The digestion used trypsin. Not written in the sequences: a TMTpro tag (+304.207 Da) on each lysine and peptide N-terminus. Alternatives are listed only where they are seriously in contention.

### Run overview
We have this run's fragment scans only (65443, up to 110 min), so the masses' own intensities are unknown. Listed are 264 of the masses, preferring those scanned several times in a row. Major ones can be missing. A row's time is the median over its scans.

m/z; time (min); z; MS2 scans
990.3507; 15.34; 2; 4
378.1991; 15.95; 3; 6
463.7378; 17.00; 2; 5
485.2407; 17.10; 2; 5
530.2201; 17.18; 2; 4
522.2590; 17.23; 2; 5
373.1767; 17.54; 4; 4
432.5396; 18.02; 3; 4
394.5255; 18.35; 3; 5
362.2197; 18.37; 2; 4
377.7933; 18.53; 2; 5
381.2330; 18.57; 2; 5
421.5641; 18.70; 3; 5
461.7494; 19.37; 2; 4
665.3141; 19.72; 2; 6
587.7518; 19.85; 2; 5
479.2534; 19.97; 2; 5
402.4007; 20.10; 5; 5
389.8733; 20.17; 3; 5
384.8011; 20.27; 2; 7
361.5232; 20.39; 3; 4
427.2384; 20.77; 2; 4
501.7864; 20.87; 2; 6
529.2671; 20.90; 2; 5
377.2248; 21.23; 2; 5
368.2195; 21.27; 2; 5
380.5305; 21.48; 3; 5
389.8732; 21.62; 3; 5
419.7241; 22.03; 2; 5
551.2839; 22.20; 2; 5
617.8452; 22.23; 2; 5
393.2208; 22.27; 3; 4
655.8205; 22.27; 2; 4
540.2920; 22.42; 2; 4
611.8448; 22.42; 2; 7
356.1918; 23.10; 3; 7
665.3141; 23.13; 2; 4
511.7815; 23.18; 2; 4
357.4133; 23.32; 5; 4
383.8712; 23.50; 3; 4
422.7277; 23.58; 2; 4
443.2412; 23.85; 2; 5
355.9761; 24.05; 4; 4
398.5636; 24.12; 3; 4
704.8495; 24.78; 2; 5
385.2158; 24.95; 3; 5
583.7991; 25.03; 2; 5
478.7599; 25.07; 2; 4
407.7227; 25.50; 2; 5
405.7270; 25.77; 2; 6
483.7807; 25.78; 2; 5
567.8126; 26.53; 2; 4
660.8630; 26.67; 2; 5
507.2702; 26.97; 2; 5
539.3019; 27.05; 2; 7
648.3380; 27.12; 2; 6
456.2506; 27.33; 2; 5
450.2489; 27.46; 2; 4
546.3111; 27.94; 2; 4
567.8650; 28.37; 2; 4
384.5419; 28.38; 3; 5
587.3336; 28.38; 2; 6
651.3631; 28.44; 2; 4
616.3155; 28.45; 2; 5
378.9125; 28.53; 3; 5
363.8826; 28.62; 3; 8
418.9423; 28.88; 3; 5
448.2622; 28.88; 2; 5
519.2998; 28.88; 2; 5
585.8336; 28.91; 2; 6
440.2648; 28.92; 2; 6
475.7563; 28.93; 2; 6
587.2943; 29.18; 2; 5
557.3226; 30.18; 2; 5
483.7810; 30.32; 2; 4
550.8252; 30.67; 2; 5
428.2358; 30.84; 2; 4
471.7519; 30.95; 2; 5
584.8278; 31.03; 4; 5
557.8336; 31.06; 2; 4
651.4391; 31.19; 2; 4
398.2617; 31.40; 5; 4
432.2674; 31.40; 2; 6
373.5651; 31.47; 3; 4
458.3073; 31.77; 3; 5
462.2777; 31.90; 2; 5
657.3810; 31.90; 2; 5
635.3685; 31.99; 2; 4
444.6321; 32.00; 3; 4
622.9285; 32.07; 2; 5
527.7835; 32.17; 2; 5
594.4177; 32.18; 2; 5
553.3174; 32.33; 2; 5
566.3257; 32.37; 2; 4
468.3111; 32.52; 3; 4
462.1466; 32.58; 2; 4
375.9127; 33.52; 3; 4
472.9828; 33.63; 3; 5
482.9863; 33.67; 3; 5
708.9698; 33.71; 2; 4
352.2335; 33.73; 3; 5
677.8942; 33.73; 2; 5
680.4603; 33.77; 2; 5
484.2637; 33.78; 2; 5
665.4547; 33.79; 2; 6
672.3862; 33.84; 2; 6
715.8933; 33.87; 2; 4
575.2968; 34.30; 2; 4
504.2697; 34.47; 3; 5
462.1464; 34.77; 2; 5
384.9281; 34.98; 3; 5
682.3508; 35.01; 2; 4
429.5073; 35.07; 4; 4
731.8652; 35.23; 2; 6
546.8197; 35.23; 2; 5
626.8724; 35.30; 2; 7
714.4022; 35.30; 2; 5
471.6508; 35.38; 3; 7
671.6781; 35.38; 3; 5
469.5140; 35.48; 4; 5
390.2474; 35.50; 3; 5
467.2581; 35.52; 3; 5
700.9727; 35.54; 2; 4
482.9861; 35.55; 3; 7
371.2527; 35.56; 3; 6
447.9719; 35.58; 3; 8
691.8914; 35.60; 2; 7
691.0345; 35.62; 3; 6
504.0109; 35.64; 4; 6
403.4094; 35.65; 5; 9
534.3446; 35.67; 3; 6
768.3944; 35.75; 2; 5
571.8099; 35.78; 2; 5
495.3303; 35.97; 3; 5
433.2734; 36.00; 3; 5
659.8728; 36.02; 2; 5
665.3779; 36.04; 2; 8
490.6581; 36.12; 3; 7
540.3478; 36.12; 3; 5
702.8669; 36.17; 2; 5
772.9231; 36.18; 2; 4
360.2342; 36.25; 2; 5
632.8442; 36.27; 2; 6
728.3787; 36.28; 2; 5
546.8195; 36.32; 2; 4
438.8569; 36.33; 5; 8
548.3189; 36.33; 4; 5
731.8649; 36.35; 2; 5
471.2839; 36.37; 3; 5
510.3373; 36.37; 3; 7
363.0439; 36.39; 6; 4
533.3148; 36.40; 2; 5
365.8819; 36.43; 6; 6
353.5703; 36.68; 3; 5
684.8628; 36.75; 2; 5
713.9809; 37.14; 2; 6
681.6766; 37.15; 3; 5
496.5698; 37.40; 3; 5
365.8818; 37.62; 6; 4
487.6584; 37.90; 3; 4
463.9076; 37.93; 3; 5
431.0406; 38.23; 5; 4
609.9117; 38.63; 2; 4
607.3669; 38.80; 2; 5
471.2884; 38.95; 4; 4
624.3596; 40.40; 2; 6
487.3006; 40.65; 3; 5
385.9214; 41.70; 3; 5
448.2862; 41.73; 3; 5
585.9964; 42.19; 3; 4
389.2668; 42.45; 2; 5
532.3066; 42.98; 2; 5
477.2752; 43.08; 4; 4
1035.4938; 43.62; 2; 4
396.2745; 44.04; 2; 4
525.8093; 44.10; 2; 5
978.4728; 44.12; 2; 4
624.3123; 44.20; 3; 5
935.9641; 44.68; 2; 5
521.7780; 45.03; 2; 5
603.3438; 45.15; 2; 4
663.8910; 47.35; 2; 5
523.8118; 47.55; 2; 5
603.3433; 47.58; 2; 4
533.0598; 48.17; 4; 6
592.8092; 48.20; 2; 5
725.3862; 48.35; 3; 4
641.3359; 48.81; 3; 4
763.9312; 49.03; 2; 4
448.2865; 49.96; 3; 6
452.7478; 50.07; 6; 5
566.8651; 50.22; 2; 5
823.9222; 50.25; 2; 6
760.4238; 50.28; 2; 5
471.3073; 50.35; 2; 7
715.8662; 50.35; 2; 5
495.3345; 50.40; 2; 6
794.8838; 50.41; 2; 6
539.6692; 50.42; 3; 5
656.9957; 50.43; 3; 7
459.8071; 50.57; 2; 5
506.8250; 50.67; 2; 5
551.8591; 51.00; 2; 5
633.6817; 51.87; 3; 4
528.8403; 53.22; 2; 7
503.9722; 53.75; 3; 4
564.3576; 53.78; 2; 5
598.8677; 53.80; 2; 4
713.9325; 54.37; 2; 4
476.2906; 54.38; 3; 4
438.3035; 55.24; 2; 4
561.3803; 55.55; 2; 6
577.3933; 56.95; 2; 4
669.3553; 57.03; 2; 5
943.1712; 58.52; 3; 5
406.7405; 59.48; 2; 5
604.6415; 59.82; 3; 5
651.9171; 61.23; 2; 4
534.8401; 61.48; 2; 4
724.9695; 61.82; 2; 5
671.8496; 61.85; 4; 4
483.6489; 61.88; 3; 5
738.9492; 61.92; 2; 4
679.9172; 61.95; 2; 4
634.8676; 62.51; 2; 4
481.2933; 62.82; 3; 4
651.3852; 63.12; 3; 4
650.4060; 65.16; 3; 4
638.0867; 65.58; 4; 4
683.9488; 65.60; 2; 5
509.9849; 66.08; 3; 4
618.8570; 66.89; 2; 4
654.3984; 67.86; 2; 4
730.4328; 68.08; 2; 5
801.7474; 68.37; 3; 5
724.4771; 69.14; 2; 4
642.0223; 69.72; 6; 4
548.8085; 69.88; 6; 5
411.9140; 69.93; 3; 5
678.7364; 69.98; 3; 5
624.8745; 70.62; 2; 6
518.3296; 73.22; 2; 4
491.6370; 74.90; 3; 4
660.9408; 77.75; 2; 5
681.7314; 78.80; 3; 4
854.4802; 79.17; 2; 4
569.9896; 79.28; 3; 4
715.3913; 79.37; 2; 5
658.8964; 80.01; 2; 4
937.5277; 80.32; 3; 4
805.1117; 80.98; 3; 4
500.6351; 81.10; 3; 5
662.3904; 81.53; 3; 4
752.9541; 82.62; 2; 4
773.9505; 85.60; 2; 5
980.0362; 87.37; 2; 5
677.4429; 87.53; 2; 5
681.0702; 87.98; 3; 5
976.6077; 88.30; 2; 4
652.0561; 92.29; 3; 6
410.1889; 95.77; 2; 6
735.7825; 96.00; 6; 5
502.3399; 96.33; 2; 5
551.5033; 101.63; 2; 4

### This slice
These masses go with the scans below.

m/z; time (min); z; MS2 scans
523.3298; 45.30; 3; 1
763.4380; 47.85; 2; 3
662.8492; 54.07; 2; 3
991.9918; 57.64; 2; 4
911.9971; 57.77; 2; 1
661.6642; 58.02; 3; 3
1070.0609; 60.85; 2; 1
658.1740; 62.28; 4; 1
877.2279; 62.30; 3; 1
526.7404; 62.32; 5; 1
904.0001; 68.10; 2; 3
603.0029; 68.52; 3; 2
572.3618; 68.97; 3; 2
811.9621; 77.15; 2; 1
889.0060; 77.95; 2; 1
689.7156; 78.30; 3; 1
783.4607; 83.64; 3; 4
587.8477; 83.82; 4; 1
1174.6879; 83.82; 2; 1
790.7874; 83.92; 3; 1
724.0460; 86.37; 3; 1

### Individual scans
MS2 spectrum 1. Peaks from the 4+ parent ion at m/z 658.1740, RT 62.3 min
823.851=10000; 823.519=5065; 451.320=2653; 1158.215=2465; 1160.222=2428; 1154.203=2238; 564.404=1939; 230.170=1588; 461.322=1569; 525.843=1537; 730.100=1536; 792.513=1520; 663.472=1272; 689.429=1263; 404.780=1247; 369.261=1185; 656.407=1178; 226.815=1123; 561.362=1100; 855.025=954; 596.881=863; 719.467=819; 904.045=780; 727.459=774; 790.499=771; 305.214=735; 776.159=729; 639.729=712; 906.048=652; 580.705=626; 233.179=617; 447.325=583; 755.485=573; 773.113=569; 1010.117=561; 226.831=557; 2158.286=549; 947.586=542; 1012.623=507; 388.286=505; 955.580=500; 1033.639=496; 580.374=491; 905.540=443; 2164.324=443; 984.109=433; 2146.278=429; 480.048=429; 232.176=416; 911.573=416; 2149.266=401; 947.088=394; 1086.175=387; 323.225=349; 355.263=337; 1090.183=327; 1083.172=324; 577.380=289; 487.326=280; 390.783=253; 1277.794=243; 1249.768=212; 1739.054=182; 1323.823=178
Sequence: KAIEAAGGKVEVIK (confident, 99%)
Assignments: 305.214: cleaved tag, 369.261: b1++, 404.780: b2++, 451.320: y1, 461.322: b3++, 525.843: b4++, 561.362: b5++, 564.404: y2, 580.374: b9+++, 580.705: b9+++ isotope, 596.881: b6++, 656.407: b11+++, 663.472: y3, 689.429: b12+++, 719.467: y8++, 790.499: y10++, 792.513: y4, 855.025: y11++, 911.573: y12++, 947.088: y13++, 947.586: y13++ isotope, 984.109: b11++, 1033.639: b12++, 1090.183: b13++, 1249.768: b7

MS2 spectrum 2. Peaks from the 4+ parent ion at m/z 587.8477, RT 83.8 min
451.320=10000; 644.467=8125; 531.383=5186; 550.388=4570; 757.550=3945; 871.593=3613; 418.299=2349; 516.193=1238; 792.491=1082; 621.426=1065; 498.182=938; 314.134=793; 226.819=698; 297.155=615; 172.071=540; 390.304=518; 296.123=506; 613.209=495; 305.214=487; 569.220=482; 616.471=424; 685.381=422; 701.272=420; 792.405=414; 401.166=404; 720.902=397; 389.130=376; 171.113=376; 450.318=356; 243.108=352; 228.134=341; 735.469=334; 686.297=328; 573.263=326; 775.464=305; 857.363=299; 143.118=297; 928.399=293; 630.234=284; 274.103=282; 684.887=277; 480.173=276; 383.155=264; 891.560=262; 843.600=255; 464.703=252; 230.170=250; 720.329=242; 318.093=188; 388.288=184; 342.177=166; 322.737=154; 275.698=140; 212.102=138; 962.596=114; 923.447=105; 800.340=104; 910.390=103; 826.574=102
Sequence: ILLINPTDSDAVGNAVK (confident, 99%)
Assignments: 143.118: int(AV-CO), 171.113: int(AV), 172.071: int(GN), 212.102: int(NP), 228.134: int(IN), 243.108: int(GNA), 274.103: int(SDA), 275.698: y2++, 296.123: int(PTD-H2O), 305.214: cleaved tag, 314.134: int(PTD), 318.093: int(DSD), 342.177: int(AVGN), 389.130: int(DSDA), 390.304: a1, 401.166: int(PTDS), 418.299: b1, 451.320: y1, 516.193: int(PTDSD), 531.383: b2, 550.388: y2, 616.471: a3, 621.426: y3, 644.467: b3, 735.469: y4, 757.550: b4, 775.464: y5-NH3, 792.491: y5, 843.600: a5, 871.593: b5, 891.560: y6, 962.596: y7

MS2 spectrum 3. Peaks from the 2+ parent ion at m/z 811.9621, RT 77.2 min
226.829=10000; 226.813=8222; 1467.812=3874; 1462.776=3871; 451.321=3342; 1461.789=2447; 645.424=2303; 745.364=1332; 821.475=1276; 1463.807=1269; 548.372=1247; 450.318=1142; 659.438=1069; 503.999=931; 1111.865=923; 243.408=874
Sequence: no peptide assigned

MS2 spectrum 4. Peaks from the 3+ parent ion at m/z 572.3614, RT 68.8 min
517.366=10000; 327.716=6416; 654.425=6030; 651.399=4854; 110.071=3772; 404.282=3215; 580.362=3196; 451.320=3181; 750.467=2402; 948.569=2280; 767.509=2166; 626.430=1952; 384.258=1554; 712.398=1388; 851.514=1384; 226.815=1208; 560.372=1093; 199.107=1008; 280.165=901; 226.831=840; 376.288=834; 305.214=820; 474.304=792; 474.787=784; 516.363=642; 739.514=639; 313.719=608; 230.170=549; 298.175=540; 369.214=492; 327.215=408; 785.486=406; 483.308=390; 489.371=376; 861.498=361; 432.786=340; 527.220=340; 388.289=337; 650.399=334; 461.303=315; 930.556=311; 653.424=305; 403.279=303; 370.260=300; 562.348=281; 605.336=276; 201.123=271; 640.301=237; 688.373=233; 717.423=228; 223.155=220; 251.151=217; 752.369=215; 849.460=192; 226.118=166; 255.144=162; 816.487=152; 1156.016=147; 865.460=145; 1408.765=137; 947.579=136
Sequence: VLHLPTVAEK (confident, 99%)
Assignments: 110.071: immonium H, 199.107: int(PT), 201.123: int(TV), 223.155: int(LH-CO), 251.151: int(LH), 280.165: int(PTV-H2O), 298.175: int(PTV), 305.214: cleaved tag, 327.716: b3++, 369.214: int(PTVA), 376.288: a1, 384.258: b4++, 404.282: b1, 432.786: b5++, 451.320: y1, 474.304: b6-H2O++, 474.787: y6++, 483.308: b6++, 489.371: a2, 517.366: b2, 562.348: y2-H2O, 580.362: y2, 626.430: a3, 651.399: y3, 654.425: b3, 739.514: a4, 750.467: y4, 767.509: b4, 851.514: y5, 930.556: y6-H2O, 948.569: y6

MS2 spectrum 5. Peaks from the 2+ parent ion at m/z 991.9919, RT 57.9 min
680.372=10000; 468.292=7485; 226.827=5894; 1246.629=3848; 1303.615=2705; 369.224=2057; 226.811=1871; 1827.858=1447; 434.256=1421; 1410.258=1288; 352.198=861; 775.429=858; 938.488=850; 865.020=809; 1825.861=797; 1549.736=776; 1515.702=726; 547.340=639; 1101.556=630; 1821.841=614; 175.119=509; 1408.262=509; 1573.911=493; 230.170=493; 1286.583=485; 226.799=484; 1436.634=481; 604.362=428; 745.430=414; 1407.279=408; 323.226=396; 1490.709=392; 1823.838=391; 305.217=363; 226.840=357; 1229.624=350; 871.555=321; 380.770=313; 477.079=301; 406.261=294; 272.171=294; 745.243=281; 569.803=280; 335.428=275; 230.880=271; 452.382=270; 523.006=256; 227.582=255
Sequence: ELGGNYYSDPDVPPR (confident, 99%)
Assignments: 175.119: y1, 272.171: y2, 305.217: cleaved tag, 352.198: y3-NH3, 369.224: y3, 406.261: a1, 434.256: b1, 468.292: y4, 547.340: b2, 604.362: b3, 680.372: y6, 775.429: b5, 938.488: b6, 1101.556: b7, 1286.583: b9-NH3, 1303.615: b9, 1436.634: y13, 1515.702: b11, 1549.736: y14

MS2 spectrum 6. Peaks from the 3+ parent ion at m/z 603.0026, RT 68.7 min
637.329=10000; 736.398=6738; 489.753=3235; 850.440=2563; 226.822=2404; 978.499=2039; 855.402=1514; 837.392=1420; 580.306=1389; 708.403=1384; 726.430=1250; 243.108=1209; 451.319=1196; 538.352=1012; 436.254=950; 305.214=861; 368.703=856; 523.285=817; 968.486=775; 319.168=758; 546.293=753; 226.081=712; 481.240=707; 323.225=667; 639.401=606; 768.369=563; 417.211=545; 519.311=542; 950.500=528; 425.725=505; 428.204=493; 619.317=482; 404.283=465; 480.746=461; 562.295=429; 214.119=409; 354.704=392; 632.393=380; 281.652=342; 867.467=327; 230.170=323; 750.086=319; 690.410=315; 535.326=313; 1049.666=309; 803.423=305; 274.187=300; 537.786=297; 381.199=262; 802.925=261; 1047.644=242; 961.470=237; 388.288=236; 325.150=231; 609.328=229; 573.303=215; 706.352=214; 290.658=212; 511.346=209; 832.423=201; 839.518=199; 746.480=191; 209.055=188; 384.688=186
Sequence: SGMGMSIISTSK (confident, 99%)
Assignments: 305.214: cleaved tag, 451.319: y1, 538.352: y2, 562.295: b3-H2O, 580.306: b3, 619.317: b4-H2O, 637.329: b4, 639.401: y3, 726.430: y4, 768.369: b5, 837.392: b6-H2O, 839.518: y5, 855.402: b6, 968.486: b7

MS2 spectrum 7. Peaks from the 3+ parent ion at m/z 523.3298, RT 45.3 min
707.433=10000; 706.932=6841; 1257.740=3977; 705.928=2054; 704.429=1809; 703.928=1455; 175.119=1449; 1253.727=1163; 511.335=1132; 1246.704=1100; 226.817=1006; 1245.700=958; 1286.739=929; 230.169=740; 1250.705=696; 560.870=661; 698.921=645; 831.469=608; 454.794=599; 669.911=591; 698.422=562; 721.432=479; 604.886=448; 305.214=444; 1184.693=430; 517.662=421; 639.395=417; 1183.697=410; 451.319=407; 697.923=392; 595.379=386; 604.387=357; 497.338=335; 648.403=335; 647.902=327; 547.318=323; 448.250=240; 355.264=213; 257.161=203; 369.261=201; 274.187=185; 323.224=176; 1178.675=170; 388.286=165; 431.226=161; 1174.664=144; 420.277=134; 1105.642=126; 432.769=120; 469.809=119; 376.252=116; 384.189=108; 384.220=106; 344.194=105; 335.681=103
Sequence: KNGLVSSVR (confident, 99%)
Assignments: 175.119: y1, 257.161: y2-NH3, 274.187: y2, 305.214: cleaved tag, 344.194: y3-NH3, 369.261: b1++, 431.226: y4-NH3, 448.250: y4, 454.794: b3++, 511.335: b4++, 547.318: y5, 560.870: b5++, 595.379: b6-H2O++, 604.387: b6++, 604.886: b6++ isotope, 647.902: b7++, 648.403: b7++ isotope, 831.469: y8

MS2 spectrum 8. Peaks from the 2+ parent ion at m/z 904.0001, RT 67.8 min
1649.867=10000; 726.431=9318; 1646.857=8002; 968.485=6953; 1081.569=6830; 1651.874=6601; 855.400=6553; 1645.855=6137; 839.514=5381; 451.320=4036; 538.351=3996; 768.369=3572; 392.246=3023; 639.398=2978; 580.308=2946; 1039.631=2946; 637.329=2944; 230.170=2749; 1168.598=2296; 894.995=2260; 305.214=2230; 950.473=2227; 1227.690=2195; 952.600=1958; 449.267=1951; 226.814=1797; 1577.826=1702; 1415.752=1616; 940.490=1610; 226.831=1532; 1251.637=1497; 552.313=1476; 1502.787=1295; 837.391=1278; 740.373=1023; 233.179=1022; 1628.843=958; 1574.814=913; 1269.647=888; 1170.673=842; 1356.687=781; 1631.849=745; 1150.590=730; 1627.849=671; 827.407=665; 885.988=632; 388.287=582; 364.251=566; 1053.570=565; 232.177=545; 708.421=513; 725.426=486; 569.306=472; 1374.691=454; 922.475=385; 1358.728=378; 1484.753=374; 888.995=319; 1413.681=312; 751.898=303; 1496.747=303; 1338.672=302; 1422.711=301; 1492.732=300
Same neutral mass as scan 6, in a different charge state. The peaks in common include scan 6's b5, b6, b7, y1, y2, y3, y4 and y5.
Sequence: SGMGMSIISTSK (confident, 99%)
Assignments: 305.214: cleaved tag, 364.251: a1, 392.246: b1, 449.267: b2, 451.320: y1, 538.351: y2, 552.313: a3, 580.308: b3, 637.329: b4, 639.398: y3, 708.421: y4-H2O, 726.431: y4, 740.373: a5, 768.369: b5, 827.407: a6, 837.391: b6-H2O, 839.514: y5, 855.400: b6, 894.995: parent-H2O++, 940.490: a7, 950.473: b7-H2O, 952.600: y6, 968.485: b7, 1039.631: y7, 1053.570: a8, 1081.569: b8, 1150.590: b9-H2O, 1168.598: b9, 1170.673: y8, 1227.690: y9, 1251.637: b10-H2O, 1269.647: b10, 1338.672: b11-H2O, 1356.687: b11, 1358.728: y10, 1415.752: y11

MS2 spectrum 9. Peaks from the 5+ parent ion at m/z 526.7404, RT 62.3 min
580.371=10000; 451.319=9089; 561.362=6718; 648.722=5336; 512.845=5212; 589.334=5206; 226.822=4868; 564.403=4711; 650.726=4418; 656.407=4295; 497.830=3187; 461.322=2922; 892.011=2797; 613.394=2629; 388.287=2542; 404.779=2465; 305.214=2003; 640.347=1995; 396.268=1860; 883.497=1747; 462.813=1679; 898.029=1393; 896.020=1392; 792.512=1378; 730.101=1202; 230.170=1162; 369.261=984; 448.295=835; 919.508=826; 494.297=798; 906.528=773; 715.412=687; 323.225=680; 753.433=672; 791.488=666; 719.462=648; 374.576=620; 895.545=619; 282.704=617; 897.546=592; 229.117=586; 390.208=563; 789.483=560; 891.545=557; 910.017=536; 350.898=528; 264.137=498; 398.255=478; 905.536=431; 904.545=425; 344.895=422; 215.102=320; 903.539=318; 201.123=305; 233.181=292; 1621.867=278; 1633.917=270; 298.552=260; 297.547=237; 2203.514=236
The same neutral mass as scan 1, at another charge and at about the same time. Recurring here: scan 1's b3++, b5++, b9+++, b11+++, y1, y2, y4 and y8++.
Sequence: KAIEAAGGKVEVIK (confident, 99%)
Assignments: 201.123: int(VE-CO), 229.117: int(VE), 282.704: y2++, 305.214: cleaved tag, 369.261: b1++, 396.268: b2-NH3++, 404.779: b2++, 451.319: y1, 461.322: b3++, 561.362: b5++, 564.403: y2, 580.371: b9+++, 613.394: b10+++, 656.407: b11+++, 719.462: y8++, 792.512: y4

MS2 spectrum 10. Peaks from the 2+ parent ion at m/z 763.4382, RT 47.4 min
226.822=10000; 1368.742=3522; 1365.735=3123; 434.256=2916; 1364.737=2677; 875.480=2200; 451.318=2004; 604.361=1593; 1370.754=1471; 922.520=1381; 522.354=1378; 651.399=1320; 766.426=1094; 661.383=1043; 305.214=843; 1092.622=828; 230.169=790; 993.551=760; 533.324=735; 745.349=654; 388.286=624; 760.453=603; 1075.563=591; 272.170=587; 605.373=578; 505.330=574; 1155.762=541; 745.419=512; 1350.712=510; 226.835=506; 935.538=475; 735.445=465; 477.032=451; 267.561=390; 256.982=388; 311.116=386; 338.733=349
Sequence: EVAGVDEAK (confident, 99%)
Assignments: 305.214: cleaved tag, 434.256: b1, 451.318: y1, 505.330: a2, 522.354: y2, 533.324: b2, 604.361: b3, 651.399: y3, 661.383: b4, 760.453: b5, 766.426: y4, 875.480: b6, 922.520: y6, 993.551: y7, 1075.563: b8, 1092.622: y8

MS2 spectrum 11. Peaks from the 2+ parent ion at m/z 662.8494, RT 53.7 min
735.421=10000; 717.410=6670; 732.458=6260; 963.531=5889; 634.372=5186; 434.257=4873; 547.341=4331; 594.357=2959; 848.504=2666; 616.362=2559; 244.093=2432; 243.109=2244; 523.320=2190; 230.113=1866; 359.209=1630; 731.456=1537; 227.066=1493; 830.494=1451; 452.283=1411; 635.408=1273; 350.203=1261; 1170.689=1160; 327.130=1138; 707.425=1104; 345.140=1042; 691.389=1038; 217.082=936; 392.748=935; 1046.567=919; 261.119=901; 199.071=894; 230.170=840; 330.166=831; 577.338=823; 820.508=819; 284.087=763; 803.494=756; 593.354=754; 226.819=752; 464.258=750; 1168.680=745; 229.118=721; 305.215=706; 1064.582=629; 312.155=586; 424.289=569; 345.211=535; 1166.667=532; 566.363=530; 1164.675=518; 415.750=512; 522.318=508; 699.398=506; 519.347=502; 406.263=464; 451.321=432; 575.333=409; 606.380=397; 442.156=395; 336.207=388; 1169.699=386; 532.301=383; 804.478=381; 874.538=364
Sequence: ELSTLDTQN (confident, 99%)
Assignments: 199.071: int(DT-H2O), 217.082: int(DT), 229.118: int(LD), 230.113: int(TQ), 243.109: y2-H2O, 244.093: y2-NH3, 261.119: y2, 305.215: cleaved tag, 312.155: int(TLD-H2O), 330.166: int(TLD), 345.140: y3-NH3, 406.263: a1, 434.257: b1, 519.347: a2, 547.341: b2, 606.380: a3, 616.362: b3-H2O, 634.372: b3, 707.425: a4, 717.410: b4-H2O, 735.421: b4, 820.508: a5, 830.494: b5-H2O, 848.504: b5, 963.531: b6, 1046.567: b7-H2O, 1064.582: b7
Probably mixed in: FAAPPSK/2 at m/z 663.41, with 451.321: y1, 523.320: b2, 594.357: b3, 635.408: y3, 732.458: y4, 803.494: y5, 874.538: y6

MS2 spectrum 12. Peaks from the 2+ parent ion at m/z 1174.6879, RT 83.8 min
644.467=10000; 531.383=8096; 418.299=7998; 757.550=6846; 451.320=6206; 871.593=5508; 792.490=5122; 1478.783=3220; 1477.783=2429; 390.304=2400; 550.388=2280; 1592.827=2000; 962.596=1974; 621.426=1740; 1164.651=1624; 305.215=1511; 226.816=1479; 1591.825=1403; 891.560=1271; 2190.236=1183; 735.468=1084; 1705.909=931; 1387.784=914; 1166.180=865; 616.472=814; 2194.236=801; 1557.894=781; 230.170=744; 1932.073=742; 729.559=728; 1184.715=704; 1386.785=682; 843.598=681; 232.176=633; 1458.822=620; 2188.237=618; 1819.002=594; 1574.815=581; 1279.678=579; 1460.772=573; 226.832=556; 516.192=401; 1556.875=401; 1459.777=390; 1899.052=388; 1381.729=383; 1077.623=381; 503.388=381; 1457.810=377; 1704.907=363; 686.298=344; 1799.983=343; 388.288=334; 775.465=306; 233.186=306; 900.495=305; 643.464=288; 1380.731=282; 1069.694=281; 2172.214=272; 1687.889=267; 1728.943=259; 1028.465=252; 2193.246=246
The same neutral mass as scan 2, in a different charge state and at about the same time. Recurring here: that scan's b5, y1, y2, y3, y4, y5, y6 and y7.
Sequence: ILLINPTDSDAVGNAVK (confident, 99%)
Assignments: 305.215: cleaved tag, 390.304: a1, 418.299: b1, 451.320: y1, 503.388: a2, 516.192: int(PTDSD), 531.383: b2, 550.388: y2, 616.472: a3, 621.426: y3, 644.467: b3, 729.559: a4, 735.468: y4, 757.550: b4, 775.465: y5-NH3, 792.490: y5, 843.598: a5, 871.593: b5, 891.560: y6, 900.495: y15-H2O++, 962.596: y7, 1069.694: b7, 1077.623: y8, 1164.651: y9, 1166.180: parent-NH3++, 1184.715: b8, 1279.678: y10, 1380.731: y11, 1381.729: y11 isotope, 1386.785: b10, 1387.784: b10 isotope, 1457.810: b11, 1458.822: b11 isotope, 1459.777: y12-H2O, 1460.772: y12-H2O isotope, 1477.783: y12, 1478.783: y12 isotope, 1556.875: b12, 1591.825: y13, 1592.827: y13 isotope, 1687.889: y14-NH3, 1704.907: y14, 1799.983: y15-H2O

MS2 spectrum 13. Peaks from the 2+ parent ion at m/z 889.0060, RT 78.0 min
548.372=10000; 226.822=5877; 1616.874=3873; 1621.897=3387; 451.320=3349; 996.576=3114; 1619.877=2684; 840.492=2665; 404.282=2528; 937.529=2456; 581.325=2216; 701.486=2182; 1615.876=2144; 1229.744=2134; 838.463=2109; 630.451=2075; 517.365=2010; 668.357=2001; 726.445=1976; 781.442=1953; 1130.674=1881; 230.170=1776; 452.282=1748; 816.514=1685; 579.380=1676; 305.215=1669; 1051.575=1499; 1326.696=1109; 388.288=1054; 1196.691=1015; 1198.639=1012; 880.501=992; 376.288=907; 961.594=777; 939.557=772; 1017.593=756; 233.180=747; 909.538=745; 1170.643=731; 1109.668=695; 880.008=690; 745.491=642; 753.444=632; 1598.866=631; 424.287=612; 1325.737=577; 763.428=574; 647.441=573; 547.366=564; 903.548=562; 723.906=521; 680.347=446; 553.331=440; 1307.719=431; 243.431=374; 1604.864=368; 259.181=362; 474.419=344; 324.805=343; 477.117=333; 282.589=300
Sequence: FESLGVNFQK (confident, 99%)
Assignments: 305.215: cleaved tag, 424.287: a1, 451.320: y1, 452.282: b1, 553.331: a2, 579.380: y2, 581.325: b2, 668.357: b3, 726.445: y3, 753.444: a4, 763.428: b4-H2O, 781.442: b4, 838.463: b5, 840.492: y4, 880.008: parent-H2O++, 880.501: parent-NH3++, 909.538: a6, 937.529: b6, 939.557: y5, 996.576: y6, 1051.575: b7, 1109.668: y7, 1170.643: a8, 1196.691: y8, 1198.639: b8, 1307.719: y9-H2O, 1325.737: y9, 1326.696: b9

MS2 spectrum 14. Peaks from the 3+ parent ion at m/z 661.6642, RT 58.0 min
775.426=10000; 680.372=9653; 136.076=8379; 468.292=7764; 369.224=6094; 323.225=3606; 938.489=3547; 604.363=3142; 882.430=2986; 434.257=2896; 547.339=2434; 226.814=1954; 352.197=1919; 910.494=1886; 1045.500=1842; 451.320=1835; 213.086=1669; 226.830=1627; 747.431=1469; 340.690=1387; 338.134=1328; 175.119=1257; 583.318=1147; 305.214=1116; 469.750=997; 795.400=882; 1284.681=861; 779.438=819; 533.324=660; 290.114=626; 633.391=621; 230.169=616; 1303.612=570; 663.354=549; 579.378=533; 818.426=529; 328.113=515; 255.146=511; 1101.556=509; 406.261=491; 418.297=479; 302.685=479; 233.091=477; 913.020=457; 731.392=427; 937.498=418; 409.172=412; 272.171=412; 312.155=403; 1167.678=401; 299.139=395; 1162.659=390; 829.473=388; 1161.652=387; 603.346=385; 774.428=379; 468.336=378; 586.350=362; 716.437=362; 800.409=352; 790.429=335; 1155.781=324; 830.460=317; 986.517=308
Same neutral mass as scan 5, in a different charge state and at about the same time. The peaks in common include scan 5's b6, b7, b9, y1, y2, y3, y4 and y6.
Sequence: ELGGNYYSDPDVPPR (confident, 99%)
Assignments: 136.076: immonium Y, 175.119: y1, 213.086: int(DP), 255.146: y2-NH3, 272.171: y2, 305.214: cleaved tag, 312.155: int(PDV), 328.113: int(DPD), 340.690: y6++, 352.197: y3-NH3, 369.224: y3, 406.261: a1, 434.257: b1, 468.292: y4, 547.339: b2, 583.318: y5, 586.350: b3-H2O, 604.363: b3, 680.372: y6, 747.431: a5, 775.426: b5, 795.400: y7, 882.430: y8, 910.494: a6, 938.489: b6, 1045.500: y9, 1101.556: b7, 1303.612: b9

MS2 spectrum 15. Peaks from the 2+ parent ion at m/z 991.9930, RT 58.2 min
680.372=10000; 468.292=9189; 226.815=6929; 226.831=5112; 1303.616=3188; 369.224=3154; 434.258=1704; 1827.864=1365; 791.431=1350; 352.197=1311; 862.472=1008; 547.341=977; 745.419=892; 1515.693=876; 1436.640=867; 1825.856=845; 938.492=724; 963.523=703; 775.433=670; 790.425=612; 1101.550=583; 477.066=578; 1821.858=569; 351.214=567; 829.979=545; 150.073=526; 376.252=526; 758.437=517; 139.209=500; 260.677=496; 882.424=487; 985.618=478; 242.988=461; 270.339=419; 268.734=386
The same neutral mass as scan 14, at another charge and at about the same time. Recurring here: that scan's b5, b6, b7, b9, y3, y4, y6 and y8.
Sequence: ELGGNYYSDPDVPPR (confident, 99%)
Assignments: 351.214: y3-H2O, 352.197: y3-NH3, 369.224: y3, 434.258: b1, 468.292: y4, 547.341: b2, 680.372: y6, 775.433: b5, 882.424: y8, 938.492: b6, 1101.550: b7, 1303.616: b9, 1436.640: y13, 1515.693: b11

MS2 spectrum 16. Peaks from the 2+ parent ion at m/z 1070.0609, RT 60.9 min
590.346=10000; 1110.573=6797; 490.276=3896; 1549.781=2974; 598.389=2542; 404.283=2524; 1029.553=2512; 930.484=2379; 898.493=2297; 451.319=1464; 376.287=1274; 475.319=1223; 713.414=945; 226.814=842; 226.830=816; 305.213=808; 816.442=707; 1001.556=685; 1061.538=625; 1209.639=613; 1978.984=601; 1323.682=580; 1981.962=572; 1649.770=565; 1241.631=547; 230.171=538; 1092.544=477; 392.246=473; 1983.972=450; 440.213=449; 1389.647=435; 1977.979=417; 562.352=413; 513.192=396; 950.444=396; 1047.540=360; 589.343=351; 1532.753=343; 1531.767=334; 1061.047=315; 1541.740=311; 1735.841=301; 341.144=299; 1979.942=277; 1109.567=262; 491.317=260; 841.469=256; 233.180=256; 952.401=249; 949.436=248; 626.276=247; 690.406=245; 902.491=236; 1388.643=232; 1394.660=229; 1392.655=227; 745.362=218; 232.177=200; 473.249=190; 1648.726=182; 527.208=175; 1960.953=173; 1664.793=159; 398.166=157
Sequence: VADPENVPDGQDFK (confident, 99%)
Assignments: 305.213: cleaved tag, 341.144: int(PEN), 376.287: a1, 398.166: int(PDGQ), 404.283: b1, 440.213: int(PENV), 451.319: y1, 475.319: b2, 513.192: int(PDGQD), 562.352: a3, 590.346: b3, 598.389: y2, 713.414: y3, 816.442: b5, 841.469: y4, 898.493: y5, 902.491: a6, 930.484: b6, 1001.556: a7, 1029.553: b7, 1110.573: y7, 1209.639: y8, 1241.631: b9, 1323.682: y9, 1531.767: y11-H2O, 1532.753: y11-NH3, 1541.740: b12, 1549.781: y11, 1664.793: y12, 1735.841: y13

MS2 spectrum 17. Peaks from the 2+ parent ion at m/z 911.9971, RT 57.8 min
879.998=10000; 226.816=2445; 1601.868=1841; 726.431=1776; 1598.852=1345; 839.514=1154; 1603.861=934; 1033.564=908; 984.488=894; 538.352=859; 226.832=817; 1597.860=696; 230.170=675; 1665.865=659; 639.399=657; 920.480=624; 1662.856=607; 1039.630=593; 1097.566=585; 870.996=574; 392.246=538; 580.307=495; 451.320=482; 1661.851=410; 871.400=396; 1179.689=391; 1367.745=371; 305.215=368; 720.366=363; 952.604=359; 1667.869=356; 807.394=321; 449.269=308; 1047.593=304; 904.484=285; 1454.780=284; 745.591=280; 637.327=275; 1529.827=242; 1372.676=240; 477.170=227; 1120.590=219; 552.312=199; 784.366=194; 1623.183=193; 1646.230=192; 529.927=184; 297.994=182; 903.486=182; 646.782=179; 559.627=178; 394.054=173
Against scan 6, this peptide measures about 15.99 Da heavier. Recurring here: that scan's b3, b4, y1, y2, y3, y4 and y5. Shifted by that mass: that scan's b5 to 784.366, b6 to 871.400, b7 to 984.488.
Sequence: SGMGM[Oxidation]SIISTSK (confident, 99%)
Assignments: 305.215: cleaved tag, 392.246: b1, 449.269: b2, 451.320: y1, 538.352: y2, 552.312: a3, 580.307: b3, 637.327: b4, 639.399: y3, 720.366: b5-CH4SO, 726.431: y4, 784.366: b5, 807.394: b6-CH4SO, 839.514: y5, 871.400: b6, 879.998: parent-CH4SO++, 903.486: parent-NH3++, 920.480: b7-CH4SO, 952.604: y6, 984.488: b7, 1033.564: b8-CH4SO, 1039.630: y7, 1097.566: b8, 1179.689: y9-CH4SO, 1367.745: y11-CH4SO, 1372.676: b11

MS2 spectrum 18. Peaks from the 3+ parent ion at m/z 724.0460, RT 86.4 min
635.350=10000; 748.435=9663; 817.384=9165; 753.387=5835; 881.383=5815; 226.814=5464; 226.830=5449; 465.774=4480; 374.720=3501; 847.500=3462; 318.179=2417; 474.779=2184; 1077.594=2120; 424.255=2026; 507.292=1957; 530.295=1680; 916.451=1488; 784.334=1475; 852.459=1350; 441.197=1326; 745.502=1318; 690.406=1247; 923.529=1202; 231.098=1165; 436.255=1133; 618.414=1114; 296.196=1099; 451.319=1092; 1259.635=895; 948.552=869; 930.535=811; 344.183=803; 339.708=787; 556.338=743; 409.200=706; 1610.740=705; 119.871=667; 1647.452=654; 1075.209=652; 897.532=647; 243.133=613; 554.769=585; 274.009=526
Sequence: MAQLVTELVPTM[Oxidation]DM[Oxidation]VR (confident, 99%)
Assignments: 344.183: int(TEL), 409.200: y7-CH4SO++, 436.255: b1, 441.197: y7++, 507.292: b2, 635.350: b3, 748.435: b4, 784.334: y6, 817.384: y7-CH4SO, 847.500: b5, 881.383: y7, 916.451: y8-CH4SO, 930.535: b6-H2O, 948.552: b6, 1077.594: b7, 1259.635: y11-CH4SO

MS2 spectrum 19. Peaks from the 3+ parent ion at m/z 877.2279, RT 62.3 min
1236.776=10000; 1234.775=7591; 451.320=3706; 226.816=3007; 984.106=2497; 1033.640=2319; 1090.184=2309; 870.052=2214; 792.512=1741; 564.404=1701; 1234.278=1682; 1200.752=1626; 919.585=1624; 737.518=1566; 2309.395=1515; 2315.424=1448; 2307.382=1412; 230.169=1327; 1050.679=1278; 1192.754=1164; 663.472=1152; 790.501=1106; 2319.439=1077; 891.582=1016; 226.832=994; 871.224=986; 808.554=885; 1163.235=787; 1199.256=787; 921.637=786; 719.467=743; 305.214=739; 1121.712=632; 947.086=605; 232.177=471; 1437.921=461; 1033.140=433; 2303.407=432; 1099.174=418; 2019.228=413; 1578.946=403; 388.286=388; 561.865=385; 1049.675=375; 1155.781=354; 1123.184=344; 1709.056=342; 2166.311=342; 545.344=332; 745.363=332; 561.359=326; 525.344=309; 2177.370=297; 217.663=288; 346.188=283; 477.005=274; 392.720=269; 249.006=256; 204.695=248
The same neutral mass as scan 9, in a different charge state and at about the same time. The peaks in common include scan 9's b5++, y1, y2, y4 and y8++.
Sequence: KAIEAAGGKVEVIK (confident, 99%)
Assignments: 305.214: cleaved tag, 451.320: y1, 561.359: b5++, 561.865: b5++ isotope, 564.404: y2, 663.472: y3, 719.467: y8++, 737.518: b1, 790.501: y10++, 792.512: y4, 808.554: b2, 870.052: b9++, 871.224: parent-H2O+++, 891.582: y5, 919.585: b10++, 921.637: b3, 947.086: y13++, 984.106: b11++, 1033.640: b12++, 1050.679: b4, 1090.184: b13++, 1121.712: b5, 1192.754: b6, 1437.921: y8, 1709.056: y11

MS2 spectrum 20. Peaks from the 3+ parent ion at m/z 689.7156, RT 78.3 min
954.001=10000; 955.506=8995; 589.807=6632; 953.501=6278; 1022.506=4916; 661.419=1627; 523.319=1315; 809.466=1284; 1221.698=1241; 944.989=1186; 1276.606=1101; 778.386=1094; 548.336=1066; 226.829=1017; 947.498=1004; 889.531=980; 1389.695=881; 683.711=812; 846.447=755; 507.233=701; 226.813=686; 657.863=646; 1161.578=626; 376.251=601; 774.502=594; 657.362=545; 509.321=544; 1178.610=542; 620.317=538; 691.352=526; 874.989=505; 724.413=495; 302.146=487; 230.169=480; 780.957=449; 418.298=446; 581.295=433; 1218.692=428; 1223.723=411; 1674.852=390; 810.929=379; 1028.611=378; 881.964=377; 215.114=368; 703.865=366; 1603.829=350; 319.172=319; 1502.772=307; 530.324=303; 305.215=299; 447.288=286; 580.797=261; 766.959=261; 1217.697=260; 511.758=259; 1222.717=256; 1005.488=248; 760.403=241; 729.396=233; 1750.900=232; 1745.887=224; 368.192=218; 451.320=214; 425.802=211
Sequence: AATLIDRPFSALGMSGR (confident, 99%)
Assignments: 215.114: y2-NH3, 302.146: y3-NH3, 305.215: cleaved tag, 319.172: y3, 376.251: b1, 447.288: b2, 507.233: y5, 511.758: y10++, 523.319: b7++, 530.324: b3-H2O, 548.336: b3, 580.797: y11-H2O++, 581.295: y11-NH3++, 589.807: y11++, 620.317: y6, 661.419: b4, 683.711: parent-H2O+++, 691.352: y7, 703.865: y13++, 724.413: b11++, 760.403: y14++, 774.502: b5, 778.386: y8, 780.957: b12++, 809.466: b13++, 810.929: y15++, 846.447: y16++, 874.989: b14++, 889.531: b6, 1005.488: y10-NH3, 1022.506: y10, 1028.611: b7-NH3, 1161.578: y11-NH3, 1178.610: y11, 1276.606: y12-NH3, 1389.695: y13-NH3, 1502.772: y14-NH3, 1603.829: y15-NH3, 1674.852: y16-NH3

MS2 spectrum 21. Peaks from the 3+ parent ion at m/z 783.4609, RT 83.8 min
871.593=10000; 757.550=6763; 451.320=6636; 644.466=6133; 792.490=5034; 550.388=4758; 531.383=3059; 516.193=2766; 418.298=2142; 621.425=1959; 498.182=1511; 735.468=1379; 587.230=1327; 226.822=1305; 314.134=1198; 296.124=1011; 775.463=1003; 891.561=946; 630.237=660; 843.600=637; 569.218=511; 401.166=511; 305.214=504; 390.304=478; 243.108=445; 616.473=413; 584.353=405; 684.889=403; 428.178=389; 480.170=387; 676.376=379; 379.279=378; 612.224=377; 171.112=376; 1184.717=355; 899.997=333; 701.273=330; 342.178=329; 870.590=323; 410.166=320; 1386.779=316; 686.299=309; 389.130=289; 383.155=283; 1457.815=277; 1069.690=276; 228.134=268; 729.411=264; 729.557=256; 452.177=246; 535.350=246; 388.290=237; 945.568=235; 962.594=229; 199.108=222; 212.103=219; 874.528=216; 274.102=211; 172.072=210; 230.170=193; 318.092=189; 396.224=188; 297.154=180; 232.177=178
Same neutral mass as scan 12, in a different charge state and at about the same time. The peaks in common include scan 12's b11, y1, y2, y3, y4, y5, y6 and y7.
Sequence: ILLINPTDSDAVGNAVK (confident, 99%)
Assignments: 171.112: int(AV), 172.072: int(GN), 199.108: int(PT), 212.103: int(NP), 228.134: int(IN), 243.108: int(GNA), 274.102: int(SDA), 296.124: int(PTD-H2O), 305.214: cleaved tag, 314.134: int(PTD), 318.092: int(DSD), 342.178: int(AVGN), 389.130: int(DSDA), 390.304: a1, 401.166: int(PTDS), 418.298: b1, 428.178: int(NPTD), 451.320: y1, 516.193: int(PTDSD), 531.383: b2, 550.388: y2, 587.230: int(PTDSDA), 616.473: a3, 621.425: y3, 644.466: b3, 729.557: a4, 735.468: y4, 757.550: b4, 775.463: y5-NH3, 792.490: y5, 843.600: a5, 871.593: b5, 874.528: y6-NH3, 891.561: y6, 945.568: y7-NH3, 962.594: y7, 1069.690: b7, 1184.717: b8, 1386.779: b10, 1457.815: b11

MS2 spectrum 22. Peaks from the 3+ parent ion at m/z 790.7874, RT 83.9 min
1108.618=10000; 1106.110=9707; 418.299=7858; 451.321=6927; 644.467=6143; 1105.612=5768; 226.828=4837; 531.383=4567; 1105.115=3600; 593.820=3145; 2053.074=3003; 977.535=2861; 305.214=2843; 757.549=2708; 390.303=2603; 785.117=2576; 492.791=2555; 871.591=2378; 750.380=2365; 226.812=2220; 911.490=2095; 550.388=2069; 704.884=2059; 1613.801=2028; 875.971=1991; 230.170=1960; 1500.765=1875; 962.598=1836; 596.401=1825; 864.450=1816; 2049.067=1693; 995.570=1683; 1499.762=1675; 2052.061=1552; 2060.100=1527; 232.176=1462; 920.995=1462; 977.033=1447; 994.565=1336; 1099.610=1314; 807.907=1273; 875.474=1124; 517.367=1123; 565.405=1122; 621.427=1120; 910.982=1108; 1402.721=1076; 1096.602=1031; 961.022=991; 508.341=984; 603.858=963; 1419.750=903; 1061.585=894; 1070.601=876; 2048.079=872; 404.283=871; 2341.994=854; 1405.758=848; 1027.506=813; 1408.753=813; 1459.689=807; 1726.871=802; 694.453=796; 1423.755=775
Compared with scan 2, the neutral mass is about 21.98 Da heavier. Recurring here: scan 2's b2, b3, b4, b5, y1, y2, y3 and y7.
Sequence: ILLINPTDSDAVGNAVK plus a sodium ion in place of a proton (+21.982 Da), site not determined (probable, 90%)
Assignments: 305.214: cleaved tag, 390.303: a1, 418.299: b1, 451.321: y1, 531.383: b2, 550.388: y2, 593.820: y9++, 621.427: y3, 644.467: b3, 750.380: y12++, 757.549: b4, 785.117: parent-NH3+++, 871.591: b5, 911.490: y15-H2O++, 962.598: y7, 977.033: y16++, 977.535: y16++ isotope, 1099.610: y8, 1402.721: y11, 1408.753: b10, 1499.762: y12, 1500.765: y12 isotope, 1613.801: y13, 1726.871: y14

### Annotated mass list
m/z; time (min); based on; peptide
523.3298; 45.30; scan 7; KNGLVSSVR
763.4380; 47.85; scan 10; EVAGVDEAK
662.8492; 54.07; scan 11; ELSTLDTQN
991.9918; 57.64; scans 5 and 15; ELGGNYYSDPDVPPR
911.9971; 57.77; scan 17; SGMGM[Oxidation]SIISTSK
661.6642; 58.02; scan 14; ELGGNYYSDPDVPPR
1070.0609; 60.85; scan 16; VADPENVPDGQDFK
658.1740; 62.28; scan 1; KAIEAAGGKVEVIK
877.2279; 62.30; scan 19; KAIEAAGGKVEVIK
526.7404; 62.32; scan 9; KAIEAAGGKVEVIK
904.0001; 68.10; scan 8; SGMGMSIISTSK
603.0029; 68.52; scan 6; SGMGMSIISTSK
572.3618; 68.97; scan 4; VLHLPTVAEK
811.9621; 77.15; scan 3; unlabelled
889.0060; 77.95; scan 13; FESLGVNFQK
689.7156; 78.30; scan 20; AATLIDRPFSALGMSGR
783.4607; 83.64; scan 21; ILLINPTDSDAVGNAVK
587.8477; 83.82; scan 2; ILLINPTDSDAVGNAVK
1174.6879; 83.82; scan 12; ILLINPTDSDAVGNAVK
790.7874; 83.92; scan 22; ILLINPTDSDAVGNAVK + a sodium ion in place of a proton (+21.982 Da) (site open)
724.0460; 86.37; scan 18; MAQLVTELVPTM[Oxidation]DM[Oxidation]VR